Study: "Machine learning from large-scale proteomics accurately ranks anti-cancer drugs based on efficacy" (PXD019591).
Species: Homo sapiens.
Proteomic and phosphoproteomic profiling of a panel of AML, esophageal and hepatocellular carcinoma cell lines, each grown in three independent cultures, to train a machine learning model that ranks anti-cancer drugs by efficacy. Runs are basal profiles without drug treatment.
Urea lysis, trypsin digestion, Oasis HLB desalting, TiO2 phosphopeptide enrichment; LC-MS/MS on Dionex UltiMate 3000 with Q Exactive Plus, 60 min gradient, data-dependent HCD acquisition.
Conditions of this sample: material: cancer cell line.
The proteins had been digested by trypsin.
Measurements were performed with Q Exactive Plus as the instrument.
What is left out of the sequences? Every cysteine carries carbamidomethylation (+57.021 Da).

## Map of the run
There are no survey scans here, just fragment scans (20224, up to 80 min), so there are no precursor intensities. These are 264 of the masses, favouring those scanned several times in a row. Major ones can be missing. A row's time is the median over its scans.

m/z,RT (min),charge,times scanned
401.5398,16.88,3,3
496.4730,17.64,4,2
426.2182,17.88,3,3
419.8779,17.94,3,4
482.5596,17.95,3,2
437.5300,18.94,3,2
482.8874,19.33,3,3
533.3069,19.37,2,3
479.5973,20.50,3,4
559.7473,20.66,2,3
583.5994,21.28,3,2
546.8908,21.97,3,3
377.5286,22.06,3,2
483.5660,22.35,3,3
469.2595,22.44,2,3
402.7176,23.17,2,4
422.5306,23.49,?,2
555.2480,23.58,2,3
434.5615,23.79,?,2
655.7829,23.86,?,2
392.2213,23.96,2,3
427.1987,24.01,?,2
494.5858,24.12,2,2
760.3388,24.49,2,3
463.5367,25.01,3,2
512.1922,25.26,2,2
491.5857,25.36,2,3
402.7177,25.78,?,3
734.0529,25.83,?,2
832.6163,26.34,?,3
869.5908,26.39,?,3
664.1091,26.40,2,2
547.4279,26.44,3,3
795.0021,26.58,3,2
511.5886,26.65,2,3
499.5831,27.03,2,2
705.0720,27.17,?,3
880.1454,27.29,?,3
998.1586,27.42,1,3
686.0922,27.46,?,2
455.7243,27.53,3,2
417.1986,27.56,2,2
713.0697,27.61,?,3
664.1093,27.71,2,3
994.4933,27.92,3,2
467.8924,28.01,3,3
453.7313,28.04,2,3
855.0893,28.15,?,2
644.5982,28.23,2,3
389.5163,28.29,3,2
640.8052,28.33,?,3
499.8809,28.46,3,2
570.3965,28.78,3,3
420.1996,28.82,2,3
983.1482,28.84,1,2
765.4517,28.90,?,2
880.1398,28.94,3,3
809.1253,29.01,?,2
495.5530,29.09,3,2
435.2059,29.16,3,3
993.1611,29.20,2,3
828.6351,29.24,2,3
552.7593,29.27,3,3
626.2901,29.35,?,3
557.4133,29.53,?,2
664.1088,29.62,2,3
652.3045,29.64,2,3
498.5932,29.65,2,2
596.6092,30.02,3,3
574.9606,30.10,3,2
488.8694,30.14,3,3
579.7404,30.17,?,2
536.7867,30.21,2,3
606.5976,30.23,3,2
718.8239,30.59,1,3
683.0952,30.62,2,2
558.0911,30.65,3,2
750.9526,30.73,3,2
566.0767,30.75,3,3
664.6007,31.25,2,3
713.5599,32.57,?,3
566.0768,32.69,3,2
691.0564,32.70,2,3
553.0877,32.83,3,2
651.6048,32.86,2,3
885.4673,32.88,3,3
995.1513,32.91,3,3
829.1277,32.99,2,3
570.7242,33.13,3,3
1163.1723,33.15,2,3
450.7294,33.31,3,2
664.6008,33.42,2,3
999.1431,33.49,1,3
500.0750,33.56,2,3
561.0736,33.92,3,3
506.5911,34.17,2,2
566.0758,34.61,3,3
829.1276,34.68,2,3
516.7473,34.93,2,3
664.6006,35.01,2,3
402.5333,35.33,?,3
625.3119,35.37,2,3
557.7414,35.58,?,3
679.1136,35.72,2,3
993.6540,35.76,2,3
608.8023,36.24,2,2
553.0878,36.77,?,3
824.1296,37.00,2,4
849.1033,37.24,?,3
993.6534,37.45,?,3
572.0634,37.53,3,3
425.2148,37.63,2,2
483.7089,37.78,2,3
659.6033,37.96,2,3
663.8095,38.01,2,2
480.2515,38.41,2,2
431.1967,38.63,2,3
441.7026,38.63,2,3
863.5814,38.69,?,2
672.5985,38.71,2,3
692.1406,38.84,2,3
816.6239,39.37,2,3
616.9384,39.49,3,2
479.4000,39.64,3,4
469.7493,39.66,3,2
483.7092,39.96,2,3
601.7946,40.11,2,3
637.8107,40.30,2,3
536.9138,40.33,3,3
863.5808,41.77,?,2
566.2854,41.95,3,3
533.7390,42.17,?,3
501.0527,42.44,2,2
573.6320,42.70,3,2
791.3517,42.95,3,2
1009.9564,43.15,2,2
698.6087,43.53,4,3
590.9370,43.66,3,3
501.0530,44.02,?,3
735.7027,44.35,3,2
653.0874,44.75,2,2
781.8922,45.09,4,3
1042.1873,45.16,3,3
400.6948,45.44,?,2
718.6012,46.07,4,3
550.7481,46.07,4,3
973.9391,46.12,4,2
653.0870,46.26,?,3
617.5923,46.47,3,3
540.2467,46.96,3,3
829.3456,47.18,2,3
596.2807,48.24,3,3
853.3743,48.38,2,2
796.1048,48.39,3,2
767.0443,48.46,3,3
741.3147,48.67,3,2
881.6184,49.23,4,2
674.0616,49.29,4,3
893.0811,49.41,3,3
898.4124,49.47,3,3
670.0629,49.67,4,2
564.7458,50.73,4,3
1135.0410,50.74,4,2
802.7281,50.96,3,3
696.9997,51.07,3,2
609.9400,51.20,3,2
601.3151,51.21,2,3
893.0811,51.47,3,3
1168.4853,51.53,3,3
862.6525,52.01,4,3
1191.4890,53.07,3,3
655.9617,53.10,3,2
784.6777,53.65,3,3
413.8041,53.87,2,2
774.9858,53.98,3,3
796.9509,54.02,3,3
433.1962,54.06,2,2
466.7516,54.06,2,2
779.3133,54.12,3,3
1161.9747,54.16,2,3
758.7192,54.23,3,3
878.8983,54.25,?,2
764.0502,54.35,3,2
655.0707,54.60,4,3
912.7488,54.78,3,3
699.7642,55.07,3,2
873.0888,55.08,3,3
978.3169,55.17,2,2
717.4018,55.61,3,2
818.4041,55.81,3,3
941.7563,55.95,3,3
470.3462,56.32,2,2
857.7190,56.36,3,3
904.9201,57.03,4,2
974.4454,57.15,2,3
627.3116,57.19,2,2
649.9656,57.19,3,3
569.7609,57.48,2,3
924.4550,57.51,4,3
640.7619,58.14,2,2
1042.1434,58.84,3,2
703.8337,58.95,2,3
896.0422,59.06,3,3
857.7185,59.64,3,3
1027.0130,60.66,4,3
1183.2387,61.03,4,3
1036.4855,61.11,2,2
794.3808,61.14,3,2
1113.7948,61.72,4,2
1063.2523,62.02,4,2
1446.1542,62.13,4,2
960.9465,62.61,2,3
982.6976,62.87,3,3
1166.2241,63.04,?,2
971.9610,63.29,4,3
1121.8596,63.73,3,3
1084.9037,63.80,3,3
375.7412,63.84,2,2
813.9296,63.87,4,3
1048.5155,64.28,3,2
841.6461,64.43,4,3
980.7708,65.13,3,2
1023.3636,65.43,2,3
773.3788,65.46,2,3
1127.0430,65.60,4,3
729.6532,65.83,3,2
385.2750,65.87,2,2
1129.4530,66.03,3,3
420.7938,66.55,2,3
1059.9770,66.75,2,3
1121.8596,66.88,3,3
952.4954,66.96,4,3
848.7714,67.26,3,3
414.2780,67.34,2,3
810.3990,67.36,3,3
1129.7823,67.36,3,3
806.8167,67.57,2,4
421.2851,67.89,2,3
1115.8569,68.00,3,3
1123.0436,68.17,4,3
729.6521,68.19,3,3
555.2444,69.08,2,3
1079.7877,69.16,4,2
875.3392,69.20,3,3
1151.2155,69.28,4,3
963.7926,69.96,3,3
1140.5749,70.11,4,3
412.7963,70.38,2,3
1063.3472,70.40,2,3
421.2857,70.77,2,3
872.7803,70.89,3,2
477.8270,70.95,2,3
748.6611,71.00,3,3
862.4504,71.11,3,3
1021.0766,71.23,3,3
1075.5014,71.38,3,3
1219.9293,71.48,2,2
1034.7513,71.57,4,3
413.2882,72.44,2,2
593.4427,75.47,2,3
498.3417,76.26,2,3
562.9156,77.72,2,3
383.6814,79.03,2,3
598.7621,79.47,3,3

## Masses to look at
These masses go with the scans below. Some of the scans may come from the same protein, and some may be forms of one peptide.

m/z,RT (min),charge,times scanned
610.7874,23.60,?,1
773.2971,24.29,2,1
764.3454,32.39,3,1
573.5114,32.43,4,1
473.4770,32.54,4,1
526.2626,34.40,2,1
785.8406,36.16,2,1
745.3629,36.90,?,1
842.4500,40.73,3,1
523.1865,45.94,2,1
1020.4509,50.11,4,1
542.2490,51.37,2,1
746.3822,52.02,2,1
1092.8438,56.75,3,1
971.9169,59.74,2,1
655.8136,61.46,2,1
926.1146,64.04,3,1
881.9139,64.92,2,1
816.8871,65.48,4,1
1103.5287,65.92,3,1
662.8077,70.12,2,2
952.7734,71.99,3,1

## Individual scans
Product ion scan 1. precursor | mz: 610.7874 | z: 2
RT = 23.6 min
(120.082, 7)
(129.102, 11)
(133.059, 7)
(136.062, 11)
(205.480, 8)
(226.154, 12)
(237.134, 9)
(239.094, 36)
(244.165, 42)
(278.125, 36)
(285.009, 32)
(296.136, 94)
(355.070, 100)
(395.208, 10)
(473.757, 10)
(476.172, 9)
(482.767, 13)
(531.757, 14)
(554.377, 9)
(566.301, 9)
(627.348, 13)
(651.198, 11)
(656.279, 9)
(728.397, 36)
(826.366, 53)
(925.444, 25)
Candidate: SAHVTVSGGT[Phospho]PK (60%) / SAHVTVS[Phospho]GGTPK (25%)
Protein: Nucleolar and spindle-associated protein 1 (NUSAP1, Q9BXS6)
Assignments (best match): 296.14 = b3, 826.37 = y8, 244.17 = y2, 278.13 = b3-H2O, 728.40 = y8-H3PO4, 925.44 = y9, 531.76 = y10++, 482.77 = y10-H3PO4++, 627.35 = y7-H3PO4, 226.15 = y2-H2O, 129.10 = y1-H2O, 395.21 = b4, 237.13 = internal HV

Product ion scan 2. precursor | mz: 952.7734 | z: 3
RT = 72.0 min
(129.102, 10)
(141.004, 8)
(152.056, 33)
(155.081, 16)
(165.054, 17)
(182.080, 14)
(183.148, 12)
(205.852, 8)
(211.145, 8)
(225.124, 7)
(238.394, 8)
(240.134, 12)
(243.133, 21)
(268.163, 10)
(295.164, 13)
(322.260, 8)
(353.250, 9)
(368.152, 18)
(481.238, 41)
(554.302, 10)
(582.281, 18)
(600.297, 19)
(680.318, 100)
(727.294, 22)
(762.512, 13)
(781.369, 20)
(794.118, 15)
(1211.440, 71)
Candidate: KLDDQS[Phospho]EDEALELEGPLITPGSGSIY (90%)
Protein: Fermitin family homolog 2 (FERMT2, Q96AC1)
Assignments: 680.32 = y7, 1211.44 = b10, 727.29 = b12++, 243.13 = internal LE, 781.37 = y8, 600.30 = b5, 582.28 = b5-H2O, 155.08 = internal GP, 182.08 = y1, 295.16 = y2, 183.15 = internal PL-CO, 268.16 = internal GPL, 211.15 = internal PL, 225.12 = internal LE-H2O

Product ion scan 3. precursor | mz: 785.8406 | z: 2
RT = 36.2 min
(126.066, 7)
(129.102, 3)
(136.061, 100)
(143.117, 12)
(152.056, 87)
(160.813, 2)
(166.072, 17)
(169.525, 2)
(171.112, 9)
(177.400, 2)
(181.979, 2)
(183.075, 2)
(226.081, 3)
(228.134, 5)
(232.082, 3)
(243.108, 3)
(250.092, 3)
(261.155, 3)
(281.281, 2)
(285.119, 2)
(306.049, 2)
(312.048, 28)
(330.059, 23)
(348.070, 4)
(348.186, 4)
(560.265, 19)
Candidate: GILNQSSGSS[Phospho]PDSNK (40%) / GILNQSS[Phospho]GSSPDSNK (15%) / GILNQS[Phospho]SGSSPDSNK (15%) / GILNQSSGS[Phospho]SPDSNK (10%)
Protein: Phosphatidylinositol 4-phosphate 3-kinase C2 domain-containing subunit alpha (PIK3C2A, O00443), if the peptide is right
Assignments (best match): 560.27 = y5, 143.12 = a2, 171.11 = b2, 348.19 = y3, 129.10 = y1-H2O, 261.16 = y2

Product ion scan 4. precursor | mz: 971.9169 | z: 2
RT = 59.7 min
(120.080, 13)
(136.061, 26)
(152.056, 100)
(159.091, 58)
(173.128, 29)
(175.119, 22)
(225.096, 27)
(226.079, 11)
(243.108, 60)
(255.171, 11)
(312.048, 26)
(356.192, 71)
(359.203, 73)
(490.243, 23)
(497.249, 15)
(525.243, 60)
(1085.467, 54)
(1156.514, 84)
Candidate: QNLWFANPGGSNS[Phospho]MPSR (45%) / QNLWFANPGGS[Phospho]NSMPSR (45%)
Protein: Protein Smaug homolog 1 (SAMD4A, Q9UPU9)
Assignments (best match): 1156.51 = y12-H3PO4, 359.20 = y3, 356.19 = b3, 525.24 = b4-NH3, 243.11 = b2, 159.09 = imm W, 225.10 = b2-H2O, 490.24 = y4, 175.12 = y1, 120.08 = imm F, 226.08 = b2-NH3

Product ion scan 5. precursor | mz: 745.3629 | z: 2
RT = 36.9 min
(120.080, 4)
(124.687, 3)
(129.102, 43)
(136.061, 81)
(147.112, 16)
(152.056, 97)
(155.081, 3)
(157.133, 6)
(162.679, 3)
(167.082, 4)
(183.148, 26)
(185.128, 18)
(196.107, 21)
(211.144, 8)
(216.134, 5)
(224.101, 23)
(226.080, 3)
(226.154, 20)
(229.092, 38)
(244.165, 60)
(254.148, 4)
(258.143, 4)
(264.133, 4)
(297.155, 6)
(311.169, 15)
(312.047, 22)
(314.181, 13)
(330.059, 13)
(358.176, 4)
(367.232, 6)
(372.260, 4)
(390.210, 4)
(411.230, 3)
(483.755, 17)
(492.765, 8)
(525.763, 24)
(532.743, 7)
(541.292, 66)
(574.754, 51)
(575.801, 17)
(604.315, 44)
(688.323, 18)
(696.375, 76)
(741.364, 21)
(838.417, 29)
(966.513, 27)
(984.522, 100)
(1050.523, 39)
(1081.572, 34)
Candidate: LAGS[Phospho]PPGSGQWKPK (99%)
Protein: Taperin (TPRN, Q4KMQ1)
Assignments: 984.52 = y9, 696.38 = p-H3PO4++, 541.29 = y10++, 244.17 = y2, 604.32 = y12-H3PO4++, 129.10 = y1-H2O, 1081.57 = y10, 966.51 = y9-H2O, 226.15 = y2-H2O, 185.13 = b2, 483.76 = y9-H2O++, 575.80 = y11-H3PO4++, 147.11 = y1, 311.17 = b4-H3PO4, 492.77 = y9++, 157.13 = a2, 372.26 = y3, 155.08 = internal PG

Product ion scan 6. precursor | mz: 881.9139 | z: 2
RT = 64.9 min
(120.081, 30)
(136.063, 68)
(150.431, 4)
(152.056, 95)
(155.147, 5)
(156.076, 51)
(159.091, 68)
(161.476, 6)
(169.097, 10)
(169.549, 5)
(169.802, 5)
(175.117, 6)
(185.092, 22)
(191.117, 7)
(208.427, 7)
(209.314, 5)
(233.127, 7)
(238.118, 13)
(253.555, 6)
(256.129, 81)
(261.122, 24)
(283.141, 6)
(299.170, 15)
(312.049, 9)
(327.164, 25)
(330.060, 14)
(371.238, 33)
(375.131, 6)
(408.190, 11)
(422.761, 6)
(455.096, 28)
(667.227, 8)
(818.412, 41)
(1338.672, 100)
Candidate: SPAAPYFLGSSFS[Phospho]PVR (60%) / SPAAPYFLGS[Phospho]SFSPVR (15%) / SPAAPYFLGSS[Phospho]FSPVR (10%)
Protein: Wee1-like protein kinase (WEE1, P30291)
Assignments (best match): 1338.67 = y12-H3PO4, 256.13 = b3, 818.41 = y8-H3PO4, 371.24 = y3, 120.08 = imm F, 327.16 = b4, 261.12 = internal PY, 185.09 = b2, 299.17 = a4, 238.12 = b3-H2O, 408.19 = internal PYF, 169.10 = internal PA, 233.13 = internal PY-CO, 175.12 = y1

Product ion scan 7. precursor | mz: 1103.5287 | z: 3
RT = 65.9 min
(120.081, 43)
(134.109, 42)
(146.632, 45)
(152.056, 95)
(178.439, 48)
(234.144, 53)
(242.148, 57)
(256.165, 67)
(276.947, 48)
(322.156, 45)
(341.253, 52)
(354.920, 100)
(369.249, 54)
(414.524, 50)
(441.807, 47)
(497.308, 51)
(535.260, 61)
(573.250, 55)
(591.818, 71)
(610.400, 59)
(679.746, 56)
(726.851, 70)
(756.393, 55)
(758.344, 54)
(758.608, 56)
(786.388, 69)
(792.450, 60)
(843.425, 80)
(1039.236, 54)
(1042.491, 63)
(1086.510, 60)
Candidate: LAALQLMQQNASQLETPSSLENGGPSS[Phospho]LESK (55%) / LAALQLMQQNASQLETPSSLENGGPS[Phospho]SLESK (30%)
Protein: Clustered mitochondria protein homolog (CLUH, O75153)
Assignments (best match): 843.43 = y9-H3PO4, 256.17 = b3, 1086.51 = y11-H3PO4, 610.40 = b6, 369.25 = b4, 234.14 = y2, 341.25 = a4, 497.31 = b5

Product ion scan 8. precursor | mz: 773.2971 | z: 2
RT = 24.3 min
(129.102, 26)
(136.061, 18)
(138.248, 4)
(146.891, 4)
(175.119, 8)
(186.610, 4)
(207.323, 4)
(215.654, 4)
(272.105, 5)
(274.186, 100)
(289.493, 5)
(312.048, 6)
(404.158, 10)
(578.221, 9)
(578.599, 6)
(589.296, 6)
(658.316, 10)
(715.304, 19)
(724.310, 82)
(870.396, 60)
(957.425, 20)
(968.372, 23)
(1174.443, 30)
Candidate: KCDSSPDS[Phospho]AEDVR (99%)
Protein: Alpha-2-HS-glycoprotein (AHSG, P12763, Bos taurus), a common contaminant
Assignments: 274.19 = y2, 724.31 = p-H3PO4++, 870.40 = y8-H3PO4, 1174.44 = b11-H3PO4, 968.37 = y8, 957.43 = y9-H3PO4, 404.16 = b3, 658.32 = y6-H3PO4, 578.22 = b5, 175.12 = y1, 589.30 = y5, 272.11 = b2-NH3

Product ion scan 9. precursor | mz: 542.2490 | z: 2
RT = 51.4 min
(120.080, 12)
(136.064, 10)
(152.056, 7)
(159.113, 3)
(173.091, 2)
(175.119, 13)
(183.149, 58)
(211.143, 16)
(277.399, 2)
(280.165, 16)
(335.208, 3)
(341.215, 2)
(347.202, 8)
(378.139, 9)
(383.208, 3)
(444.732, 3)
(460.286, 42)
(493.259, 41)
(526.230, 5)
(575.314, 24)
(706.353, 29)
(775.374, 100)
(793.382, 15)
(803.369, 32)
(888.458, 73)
Candidate: PLS[Phospho]MDLTAR (99%)
Protein: Uncharacterized protein KIAA1671 (KIAA1671, Q9BY89)
Assignments: 775.37 = y7-H3PO4, 888.46 = y8-H3PO4, 183.15 = a2, 460.29 = y4, 493.26 = p-H3PO4++, 706.35 = y6, 575.31 = y5, 280.17 = b3-H3PO4, 211.14 = b2, 175.12 = y1, 378.14 = b3, 347.20 = y3, 526.23 = b5-H3PO4, 444.73 = y8-H3PO4++, 173.09 = internal TA

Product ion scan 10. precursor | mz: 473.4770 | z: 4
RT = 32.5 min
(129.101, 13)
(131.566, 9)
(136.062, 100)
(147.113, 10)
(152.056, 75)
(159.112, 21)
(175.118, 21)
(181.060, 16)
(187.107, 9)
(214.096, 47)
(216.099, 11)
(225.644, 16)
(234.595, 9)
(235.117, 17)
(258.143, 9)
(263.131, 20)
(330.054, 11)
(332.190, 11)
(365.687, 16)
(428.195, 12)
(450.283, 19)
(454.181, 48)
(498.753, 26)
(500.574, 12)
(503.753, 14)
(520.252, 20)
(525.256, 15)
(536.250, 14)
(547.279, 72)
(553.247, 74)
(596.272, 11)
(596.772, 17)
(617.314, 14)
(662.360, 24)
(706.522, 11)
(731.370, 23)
Candidate: VSQSALNPHQS[Phospho]PDFKR (90%)
Protein: Mitogen-activated protein kinase kinase kinase 20 (MAP3K20, Q9NYL2)
Assignments: 547.28 = y9-H3PO4++, 498.75 = y8-H3PO4++, 662.36 = y5, 175.12 = y1, 159.11 = a2, 450.28 = y3, 225.64 = y3++, 596.27 = y9++, 187.11 = b2

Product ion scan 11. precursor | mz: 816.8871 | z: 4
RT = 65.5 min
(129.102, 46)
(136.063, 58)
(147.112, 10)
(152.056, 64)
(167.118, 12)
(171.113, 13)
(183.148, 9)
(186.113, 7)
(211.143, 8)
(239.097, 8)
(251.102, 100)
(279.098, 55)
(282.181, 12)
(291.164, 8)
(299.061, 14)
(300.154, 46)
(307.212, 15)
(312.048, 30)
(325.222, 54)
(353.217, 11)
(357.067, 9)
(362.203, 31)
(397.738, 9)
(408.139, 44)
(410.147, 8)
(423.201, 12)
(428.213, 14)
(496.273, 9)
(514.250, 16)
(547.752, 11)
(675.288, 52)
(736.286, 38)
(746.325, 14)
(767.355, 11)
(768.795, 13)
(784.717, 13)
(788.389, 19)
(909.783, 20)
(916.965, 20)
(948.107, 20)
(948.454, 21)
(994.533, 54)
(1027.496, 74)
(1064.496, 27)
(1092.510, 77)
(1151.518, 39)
Candidate: KIT[Phospho]PPSS[Phospho]PHSLTSTLVSLGHEEALEMAGSK (30%) / KIT[Phospho]PPS[Phospho]SPHSLTSTLVSLGHEEALEMAGSK (5%) / KIT[Phospho]PPSSPHS[Phospho]LTSTLVSLGHEEALEMAGSK (5%) / KIT[Phospho]PPSSPHSLTSTLVS[Phospho]LGHEEALEMAGSK (5%)
Protein: Uncharacterized protein KIAA1671 (KIAA1671, Q9BY89), if the peptide is right
Assignments (best match): 1092.51 = b20-NH3++, 325.22 = b3-H3PO4, 129.10 = y1-H2O, 300.15 = b5-H2O++, 362.20 = y4, 1064.50 = y10, 948.11 = y27+++, 788.39 = y8-H2O, 423.20 = b3, 547.75 = b10-H3PO4++, 147.11 = y1, 291.16 = y3

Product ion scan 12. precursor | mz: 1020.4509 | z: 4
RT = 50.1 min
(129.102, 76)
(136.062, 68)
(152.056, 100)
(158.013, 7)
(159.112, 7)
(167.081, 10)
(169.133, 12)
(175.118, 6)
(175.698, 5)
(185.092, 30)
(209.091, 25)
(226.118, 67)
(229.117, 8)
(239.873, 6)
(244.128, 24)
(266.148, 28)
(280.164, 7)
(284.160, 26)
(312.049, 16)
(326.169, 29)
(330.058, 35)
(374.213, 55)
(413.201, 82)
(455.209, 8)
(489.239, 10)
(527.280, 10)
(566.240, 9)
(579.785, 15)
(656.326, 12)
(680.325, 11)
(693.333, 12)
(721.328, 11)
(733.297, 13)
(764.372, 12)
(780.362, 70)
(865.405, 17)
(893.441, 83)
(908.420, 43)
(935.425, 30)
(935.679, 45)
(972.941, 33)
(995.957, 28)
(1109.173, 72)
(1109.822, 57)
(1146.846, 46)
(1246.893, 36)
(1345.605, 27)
Candidate: DKPSVEPVEEYDYEDLKESSNS[Phospho]VSNHQLSGFDQAR (60%) / DKPSVEPVEEYDYEDLKESSNSVS[Phospho]NHQLSGFDQAR (15%) / DKPSVEPVEEYDYEDLKESS[Phospho]NSVSNHQLSGFDQAR (5%) / DKPSVEPVEEYDYEDLKES[Phospho]SNSVSNHQLSGFDQAR (5%)
Protein: HBS1-like protein (HBS1L, Q9Y450)
Assignments (best match): 893.44 = y8, 413.20 = internal PSVE, 780.36 = y7, 226.12 = b2-H2O, 374.21 = y3, 908.42 = y17-H3PO4++, 1246.89 = y32+++, 972.94 = y18-H3PO4++, 326.17 = internal VEP, 266.15 = internal PSV-H2O, 995.96 = p-H3PO4++++, 284.16 = internal PSV, 244.13 = b2, 579.79 = y10++, 733.30 = internal PVEEYD, 764.37 = y14-H3PO4++, 693.33 = y6, 656.33 = b6, 680.33 = y12++, 489.24 = y4, 527.28 = b5, 175.12 = y1

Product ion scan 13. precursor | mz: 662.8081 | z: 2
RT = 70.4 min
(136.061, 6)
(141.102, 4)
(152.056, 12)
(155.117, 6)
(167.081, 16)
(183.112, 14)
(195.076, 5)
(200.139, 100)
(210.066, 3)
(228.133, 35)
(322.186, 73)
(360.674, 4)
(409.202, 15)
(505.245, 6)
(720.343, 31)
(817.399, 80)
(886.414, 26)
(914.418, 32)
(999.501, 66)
Candidate: NIIS[Phospho]PPWDFR (99%)
Protein: Cell division cycle protein 16 homolog (CDC16, Q13042)
Assignments: 200.14 = a2, 817.40 = y6, 322.19 = y2, 999.50 = y8-H3PO4, 228.13 = b2, 720.34 = y5, 886.41 = y7-H3PO4, 409.20 = y6++, 360.67 = y5++

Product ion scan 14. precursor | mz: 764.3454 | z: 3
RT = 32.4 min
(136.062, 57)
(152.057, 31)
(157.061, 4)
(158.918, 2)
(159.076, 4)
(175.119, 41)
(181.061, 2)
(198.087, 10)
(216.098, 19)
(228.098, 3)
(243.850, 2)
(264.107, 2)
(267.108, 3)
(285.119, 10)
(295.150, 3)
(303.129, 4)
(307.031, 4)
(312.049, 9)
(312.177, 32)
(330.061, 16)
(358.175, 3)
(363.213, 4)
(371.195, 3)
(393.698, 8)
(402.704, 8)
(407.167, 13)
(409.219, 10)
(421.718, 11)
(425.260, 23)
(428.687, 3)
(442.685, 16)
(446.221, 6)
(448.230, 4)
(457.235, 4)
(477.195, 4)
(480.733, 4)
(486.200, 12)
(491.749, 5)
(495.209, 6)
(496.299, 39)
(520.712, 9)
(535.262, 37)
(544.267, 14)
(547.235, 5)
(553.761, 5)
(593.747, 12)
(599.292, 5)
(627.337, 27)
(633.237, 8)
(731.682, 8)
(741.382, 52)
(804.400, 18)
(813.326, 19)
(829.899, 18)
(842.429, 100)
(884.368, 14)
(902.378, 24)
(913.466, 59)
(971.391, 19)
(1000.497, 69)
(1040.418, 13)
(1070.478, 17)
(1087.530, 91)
Candidate: LGTHGS[Phospho]PTASSQSSATNMAIHR (90%) / LGT[Phospho]HGSPTASSQSSATNMAIHR (10%)
Protein: Isoform 2 of Growth factor receptor-bound protein 14 (GRB14, Q14449-2) (or a close relative)
Assignments (best match): 842.43 = y7, 1087.53 = y10, 1000.50 = y9, 913.47 = y8, 741.38 = y6, 175.12 = y1, 496.30 = y4, 535.26 = b6-H3PO4, 312.18 = y2, 627.34 = y5, 902.38 = b9, 425.26 = y3, 216.10 = internal SQ, 971.39 = b10-H2O, 813.33 = b8-H2O, 804.40 = b9-H3PO4, 829.90 = y16++, 442.69 = b9-H2O++, 884.37 = b9-H2O, 544.27 = y10++, 407.17 = b8-H2O++, 593.75 = b12-H2O++, 486.20 = b10-H2O++, 421.72 = y7++, 198.09 = internal SQ-H2O, 285.12 = internal SSQ-H2O, 409.22 = b4, 633.24 = b6, 731.68 = p-H3PO4+++, 402.70 = b9-H3PO4++, 495.21 = b10++, 446.22 = b10-H3PO4++, 553.76 = b12-H3PO4++, 599.29 = y11-H2O++, 491.75 = y9-H2O++, 448.23 = b5-H2O, 159.08 = internal GT, 457.24 = y8++, 303.13 = internal SSQ, 295.15 = y2-NH3, 371.20 = y6++

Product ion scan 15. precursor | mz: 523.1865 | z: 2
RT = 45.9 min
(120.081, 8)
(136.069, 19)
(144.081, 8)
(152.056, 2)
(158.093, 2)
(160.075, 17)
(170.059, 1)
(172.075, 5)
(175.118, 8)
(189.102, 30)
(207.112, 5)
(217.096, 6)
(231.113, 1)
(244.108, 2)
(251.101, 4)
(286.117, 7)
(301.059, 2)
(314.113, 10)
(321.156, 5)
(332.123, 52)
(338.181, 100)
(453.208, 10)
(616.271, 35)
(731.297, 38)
Candidate: not identified

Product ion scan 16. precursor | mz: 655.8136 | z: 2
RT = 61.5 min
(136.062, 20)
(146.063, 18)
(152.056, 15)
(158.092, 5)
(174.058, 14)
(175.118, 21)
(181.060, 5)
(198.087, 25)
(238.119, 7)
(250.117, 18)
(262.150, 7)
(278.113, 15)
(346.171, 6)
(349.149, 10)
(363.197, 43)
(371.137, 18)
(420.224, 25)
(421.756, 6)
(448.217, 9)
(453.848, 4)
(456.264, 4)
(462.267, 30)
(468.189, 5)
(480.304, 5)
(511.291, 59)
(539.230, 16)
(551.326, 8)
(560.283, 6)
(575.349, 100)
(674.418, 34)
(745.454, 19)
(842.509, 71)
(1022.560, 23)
Candidate: [Acetyl]-MQS[Phospho]PAVLVTSR (99%)
Protein: HCLS1-binding protein 3 (HS1BP3, Q53T59)
Assignments: 575.35 = y5, 842.51 = y8, 363.20 = y3, 674.42 = y6, 462.27 = y4, 175.12 = y1, 745.45 = y7, 146.06 = a1, 371.14 = b3-H3PO4, 539.23 = b5-H3PO4, 174.06 = b1, 262.15 = y2, 346.17 = y3-NH3, 421.76 = y8++, 560.28 = y10-H2O++, 468.19 = b4-H3PO4, 158.09 = y1-NH3, 456.26 = y9-H3PO4++

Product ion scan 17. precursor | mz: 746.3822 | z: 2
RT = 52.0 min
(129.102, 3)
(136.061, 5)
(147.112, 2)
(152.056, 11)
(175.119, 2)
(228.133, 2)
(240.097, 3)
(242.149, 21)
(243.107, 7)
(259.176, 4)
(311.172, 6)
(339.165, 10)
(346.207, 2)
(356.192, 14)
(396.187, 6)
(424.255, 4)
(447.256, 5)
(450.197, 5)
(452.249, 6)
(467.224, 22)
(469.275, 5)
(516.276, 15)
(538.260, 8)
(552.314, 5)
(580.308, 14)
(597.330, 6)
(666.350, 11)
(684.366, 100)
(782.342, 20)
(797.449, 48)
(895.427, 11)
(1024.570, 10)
Candidate: GALQNIIPAS[Phospho]TGAAK (95%)
Protein: Glyceraldehyde-3-phosphate dehydrogenase (GAPDH, P04406)
Assignments: 684.37 = y8-H3PO4, 797.45 = y9-H3PO4, 467.22 = b5-NH3, 242.15 = b3, 782.34 = y8, 516.28 = y6-H3PO4, 580.31 = b6-NH3, 356.19 = internal LQN, 895.43 = y9, 1024.57 = y11-H3PO4, 243.11 = internal QN, 597.33 = b6, 447.26 = y5, 469.28 = internal LQNI, 129.10 = y1-H2O, 147.11 = y1, 346.21 = y4, 228.13 = internal NI

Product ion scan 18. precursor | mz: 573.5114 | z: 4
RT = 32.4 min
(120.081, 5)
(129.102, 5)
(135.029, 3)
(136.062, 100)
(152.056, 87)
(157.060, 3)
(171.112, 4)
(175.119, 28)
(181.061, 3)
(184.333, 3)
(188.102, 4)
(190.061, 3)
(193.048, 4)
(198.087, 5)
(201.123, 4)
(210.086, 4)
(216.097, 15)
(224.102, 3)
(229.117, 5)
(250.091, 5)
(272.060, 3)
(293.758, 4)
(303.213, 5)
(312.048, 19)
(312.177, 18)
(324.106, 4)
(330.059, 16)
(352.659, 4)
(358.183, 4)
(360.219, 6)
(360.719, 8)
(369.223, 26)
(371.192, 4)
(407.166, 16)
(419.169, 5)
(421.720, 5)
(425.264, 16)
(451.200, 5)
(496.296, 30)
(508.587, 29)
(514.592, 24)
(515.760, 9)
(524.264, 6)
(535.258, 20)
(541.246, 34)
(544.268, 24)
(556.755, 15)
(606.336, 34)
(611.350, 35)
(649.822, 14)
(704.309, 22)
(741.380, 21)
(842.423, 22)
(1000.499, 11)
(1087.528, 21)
The same neutral mass as scan 14, at another charge and at about the same time. Recurring here: that scan's y4, y6, y6++, y7, y7++, y9, y10 and y10++.
Candidate: LGTHGS[Phospho]PTASSQSSATNMAIHR (60%) / LGTHGSPTAS[Phospho]SQSSATNMAIHR (10%) / LGT[Phospho]HGSPTASSQSSATNMAIHR (5%) / LGTHGSPT[Phospho]ASSQSSATNMAIHR (5%)
Protein: Isoform 2 of Growth factor receptor-bound protein 14 (GRB14, Q14449-2) (or a close relative)
Assignments (best match): 496.30 = y4, 175.12 = y1, 544.27 = y10++, 842.42 = y7, 741.38 = y6, 1087.53 = y10, 535.26 = b6-H3PO4, 312.18 = y2, 407.17 = b8-H2O++, 425.26 = y3, 1000.50 = y9, 421.72 = y7++, 171.11 = b2, 371.19 = y6++

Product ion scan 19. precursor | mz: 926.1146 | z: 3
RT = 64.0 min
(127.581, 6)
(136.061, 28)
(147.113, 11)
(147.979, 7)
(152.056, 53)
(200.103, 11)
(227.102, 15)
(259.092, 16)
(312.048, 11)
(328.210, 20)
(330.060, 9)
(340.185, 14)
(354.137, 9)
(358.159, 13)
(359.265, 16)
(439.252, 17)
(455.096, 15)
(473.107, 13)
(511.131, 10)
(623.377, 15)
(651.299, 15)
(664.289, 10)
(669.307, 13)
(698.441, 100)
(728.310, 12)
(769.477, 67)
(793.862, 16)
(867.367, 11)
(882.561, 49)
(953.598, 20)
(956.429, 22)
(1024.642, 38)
Candidate: EEVLS[Phospho]ESEAENQQAGAAALAPEIVIK (70%) / EEVLSES[Phospho]EAENQQAGAAALAPEIVIK (20%)
Protein: Anaphase-promoting complex subunit 4 (ANAPC4, Q9UJX5)
Assignments (best match): 698.44 = y6, 769.48 = y7, 882.56 = y8, 1024.64 = y10, 953.60 = y9, 439.25 = internal PEIV, 259.09 = b2, 359.27 = y3, 227.10 = internal PE, 340.19 = internal PEI, 358.16 = b3, 669.31 = b6-H3PO4, 200.10 = internal QA, 147.11 = y1

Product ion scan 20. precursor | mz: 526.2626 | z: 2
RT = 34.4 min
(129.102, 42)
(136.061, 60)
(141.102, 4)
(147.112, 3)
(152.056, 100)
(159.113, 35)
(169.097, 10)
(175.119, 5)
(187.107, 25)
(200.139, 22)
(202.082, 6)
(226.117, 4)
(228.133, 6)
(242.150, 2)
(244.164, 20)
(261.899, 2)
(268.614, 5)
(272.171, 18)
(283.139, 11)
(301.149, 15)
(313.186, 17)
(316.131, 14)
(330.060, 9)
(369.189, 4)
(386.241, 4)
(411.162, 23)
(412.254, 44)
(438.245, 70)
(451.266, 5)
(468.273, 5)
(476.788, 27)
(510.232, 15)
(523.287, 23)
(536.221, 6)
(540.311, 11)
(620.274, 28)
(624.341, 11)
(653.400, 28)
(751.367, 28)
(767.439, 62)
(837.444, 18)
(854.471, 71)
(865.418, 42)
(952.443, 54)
Candidate: VSNLQVS[Phospho]PK (99%)
Protein: Phosphatidylinositol 4-phosphate 3-kinase C2 domain-containing subunit alpha (PIK3C2A, O00443)
Assignments: 854.47 = y8-H3PO4, 767.44 = y7-H3PO4, 952.44 = y8, 412.25 = y4-H3PO4, 865.42 = y7, 129.10 = y1-H2O, 159.11 = a2, 620.27 = y5-H2O, 653.40 = y6-H3PO4, 751.37 = y6, 187.11 = b2, 411.16 = y3, 200.14 = internal NL-CO, 244.16 = y2, 313.19 = y3-H3PO4, 301.15 = b3, 510.23 = y4, 540.31 = y5-H3PO4, 283.14 = b3-H2O, 169.10 = b2-H2O, 202.08 = internal SN, 228.13 = internal NL, 147.11 = y1, 242.15 = internal LQ

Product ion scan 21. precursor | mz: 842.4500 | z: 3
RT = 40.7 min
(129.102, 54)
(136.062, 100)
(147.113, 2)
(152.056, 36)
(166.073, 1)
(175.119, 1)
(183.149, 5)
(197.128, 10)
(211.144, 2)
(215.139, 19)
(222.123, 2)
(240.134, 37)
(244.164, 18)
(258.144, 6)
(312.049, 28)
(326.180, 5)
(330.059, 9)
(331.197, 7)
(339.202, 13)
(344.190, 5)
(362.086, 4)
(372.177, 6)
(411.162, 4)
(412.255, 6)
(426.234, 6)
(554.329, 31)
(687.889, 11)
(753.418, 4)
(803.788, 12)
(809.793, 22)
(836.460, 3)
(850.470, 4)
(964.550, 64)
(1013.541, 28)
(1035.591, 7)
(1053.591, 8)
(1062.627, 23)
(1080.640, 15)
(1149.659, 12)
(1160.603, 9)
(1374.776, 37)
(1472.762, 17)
Candidate: ELEKPIQSKPQSPVIQAAAVS[Phospho]PK (99%)
Protein: Brefeldin A-inhibited guanine nucleotide-exchange protein 2 (ARFGEF2, Q9Y6D5)
Assignments: 964.55 = y19-H3PO4++, 129.10 = y1-H2O, 1374.78 = y14-H3PO4, 240.13 = internal EK-H2O, 554.33 = y6-H3PO4, 1013.54 = y19++, 1062.63 = y11-H3PO4, 809.79 = p-H3PO4+++, 215.14 = a2, 244.16 = y2, 1472.76 = y14, 339.20 = internal PIQ, 1149.66 = y12-H3PO4, 687.89 = y14-H3PO4++, 197.13 = internal PV, 1160.60 = y11, 1053.59 = b9, 1035.59 = b9-H2O, 426.23 = internal PIQS, 372.18 = b3, 258.14 = internal EK, 412.26 = y4-H3PO4, 344.19 = internal QSK, 183.15 = internal PI-CO, 326.18 = internal QSK-H2O, 411.16 = y3, 753.42 = y8-H3PO4, 836.46 = p-H2O+++, 147.11 = y1, 211.14 = internal PI

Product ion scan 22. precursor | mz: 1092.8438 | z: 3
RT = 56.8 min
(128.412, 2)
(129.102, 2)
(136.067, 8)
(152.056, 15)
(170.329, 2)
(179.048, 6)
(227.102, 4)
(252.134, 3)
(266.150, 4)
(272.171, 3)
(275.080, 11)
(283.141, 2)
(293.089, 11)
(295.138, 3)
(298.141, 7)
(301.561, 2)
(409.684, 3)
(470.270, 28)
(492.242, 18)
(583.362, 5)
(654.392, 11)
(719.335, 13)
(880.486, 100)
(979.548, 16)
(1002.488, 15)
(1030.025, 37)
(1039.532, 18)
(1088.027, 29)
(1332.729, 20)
Candidate: NCVGSSLPEASPPAPEPSS[Phospho]PNAAVPEAIPTPR (70%) / NCVGSSLPEASPPAPEPS[Phospho]SPNAAVPEAIPTPR (15%)
Protein: SCAN domain-containing protein 1 (SCAND1, P57086)
Assignments (best match): 880.49 = y8, 1088.03 = y21++, 470.27 = y4, 1332.73 = y13, 492.24 = internal PPAPE, 979.55 = y9, 275.08 = b2, 654.39 = y6, 298.14 = internal PEA, 227.10 = internal PE, 266.15 = internal PPA, 272.17 = y2, 283.14 = internal PNA

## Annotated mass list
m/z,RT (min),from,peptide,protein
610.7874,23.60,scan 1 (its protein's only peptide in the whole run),SAHVTVSGGT[Phospho]PK (site uncertain),NUSAP1 (rests on one peptide)
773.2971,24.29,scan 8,KCDSSPDS[Phospho]AEDVR,"AHSG of Bos taurus, a contaminant"
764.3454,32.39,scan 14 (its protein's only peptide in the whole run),LGTHGS[Phospho]PTASSQSSATNMAIHR (site uncertain),GRB14 (or a close relative) (rests on one peptide)
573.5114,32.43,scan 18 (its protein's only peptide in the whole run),LGTHGS[Phospho]PTASSQSSATNMAIHR (site uncertain),GRB14 (or a close relative) (rests on one peptide)
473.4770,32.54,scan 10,VSQSALNPHQS[Phospho]PDFKR,MAP3K20
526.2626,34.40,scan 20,VSNLQVS[Phospho]PK,PIK3C2A
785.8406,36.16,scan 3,GILNQSSGSS[Phospho]PDSNK (only a guess),"PIK3C2A, if the peptide is right"
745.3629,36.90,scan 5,LAGS[Phospho]PPGSGQWKPK,TPRN
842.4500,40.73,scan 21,ELEKPIQSKPQSPVIQAAAVS[Phospho]PK,ARFGEF2
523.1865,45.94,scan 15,unknown,-
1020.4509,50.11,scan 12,DKPSVEPVEEYDYEDLKESSNS[Phospho]VSNHQLSGFDQAR (site uncertain),HBS1L
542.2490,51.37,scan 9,PLS[Phospho]MDLTAR,KIAA1671
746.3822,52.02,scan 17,GALQNIIPAS[Phospho]TGAAK,GAPDH
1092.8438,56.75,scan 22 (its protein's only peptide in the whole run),NCVGSSLPEASPPAPEPSS[Phospho]PNAAVPEAIPTPR (site uncertain),SCAND1 (rests on one peptide)
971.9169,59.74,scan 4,QNLWFANPGGSNS[Phospho]MPSR (site uncertain),SAMD4A
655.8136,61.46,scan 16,[Acetyl]-MQS[Phospho]PAVLVTSR,HS1BP3
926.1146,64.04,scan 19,EEVLS[Phospho]ESEAENQQAGAAALAPEIVIK (site uncertain),ANAPC4
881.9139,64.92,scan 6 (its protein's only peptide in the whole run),SPAAPYFLGSSFS[Phospho]PVR (site uncertain),WEE1 (rests on one peptide)
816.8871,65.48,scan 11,KIT[Phospho]PPSS[Phospho]PHSLTSTLVSLGHEEALEMAGSK (only a guess),"KIAA1671, if the peptide is right"
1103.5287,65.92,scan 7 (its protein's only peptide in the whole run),LAALQLMQQNASQLETPSSLENGGPSS[Phospho]LESK (site uncertain),CLUH (rests on one peptide)
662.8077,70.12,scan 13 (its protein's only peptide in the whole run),NIIS[Phospho]PPWDFR,CDC16 (rests on one peptide)
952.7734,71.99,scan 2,KLDDQS[Phospho]EDEALELEGPLITPGSGSIY,FERMT2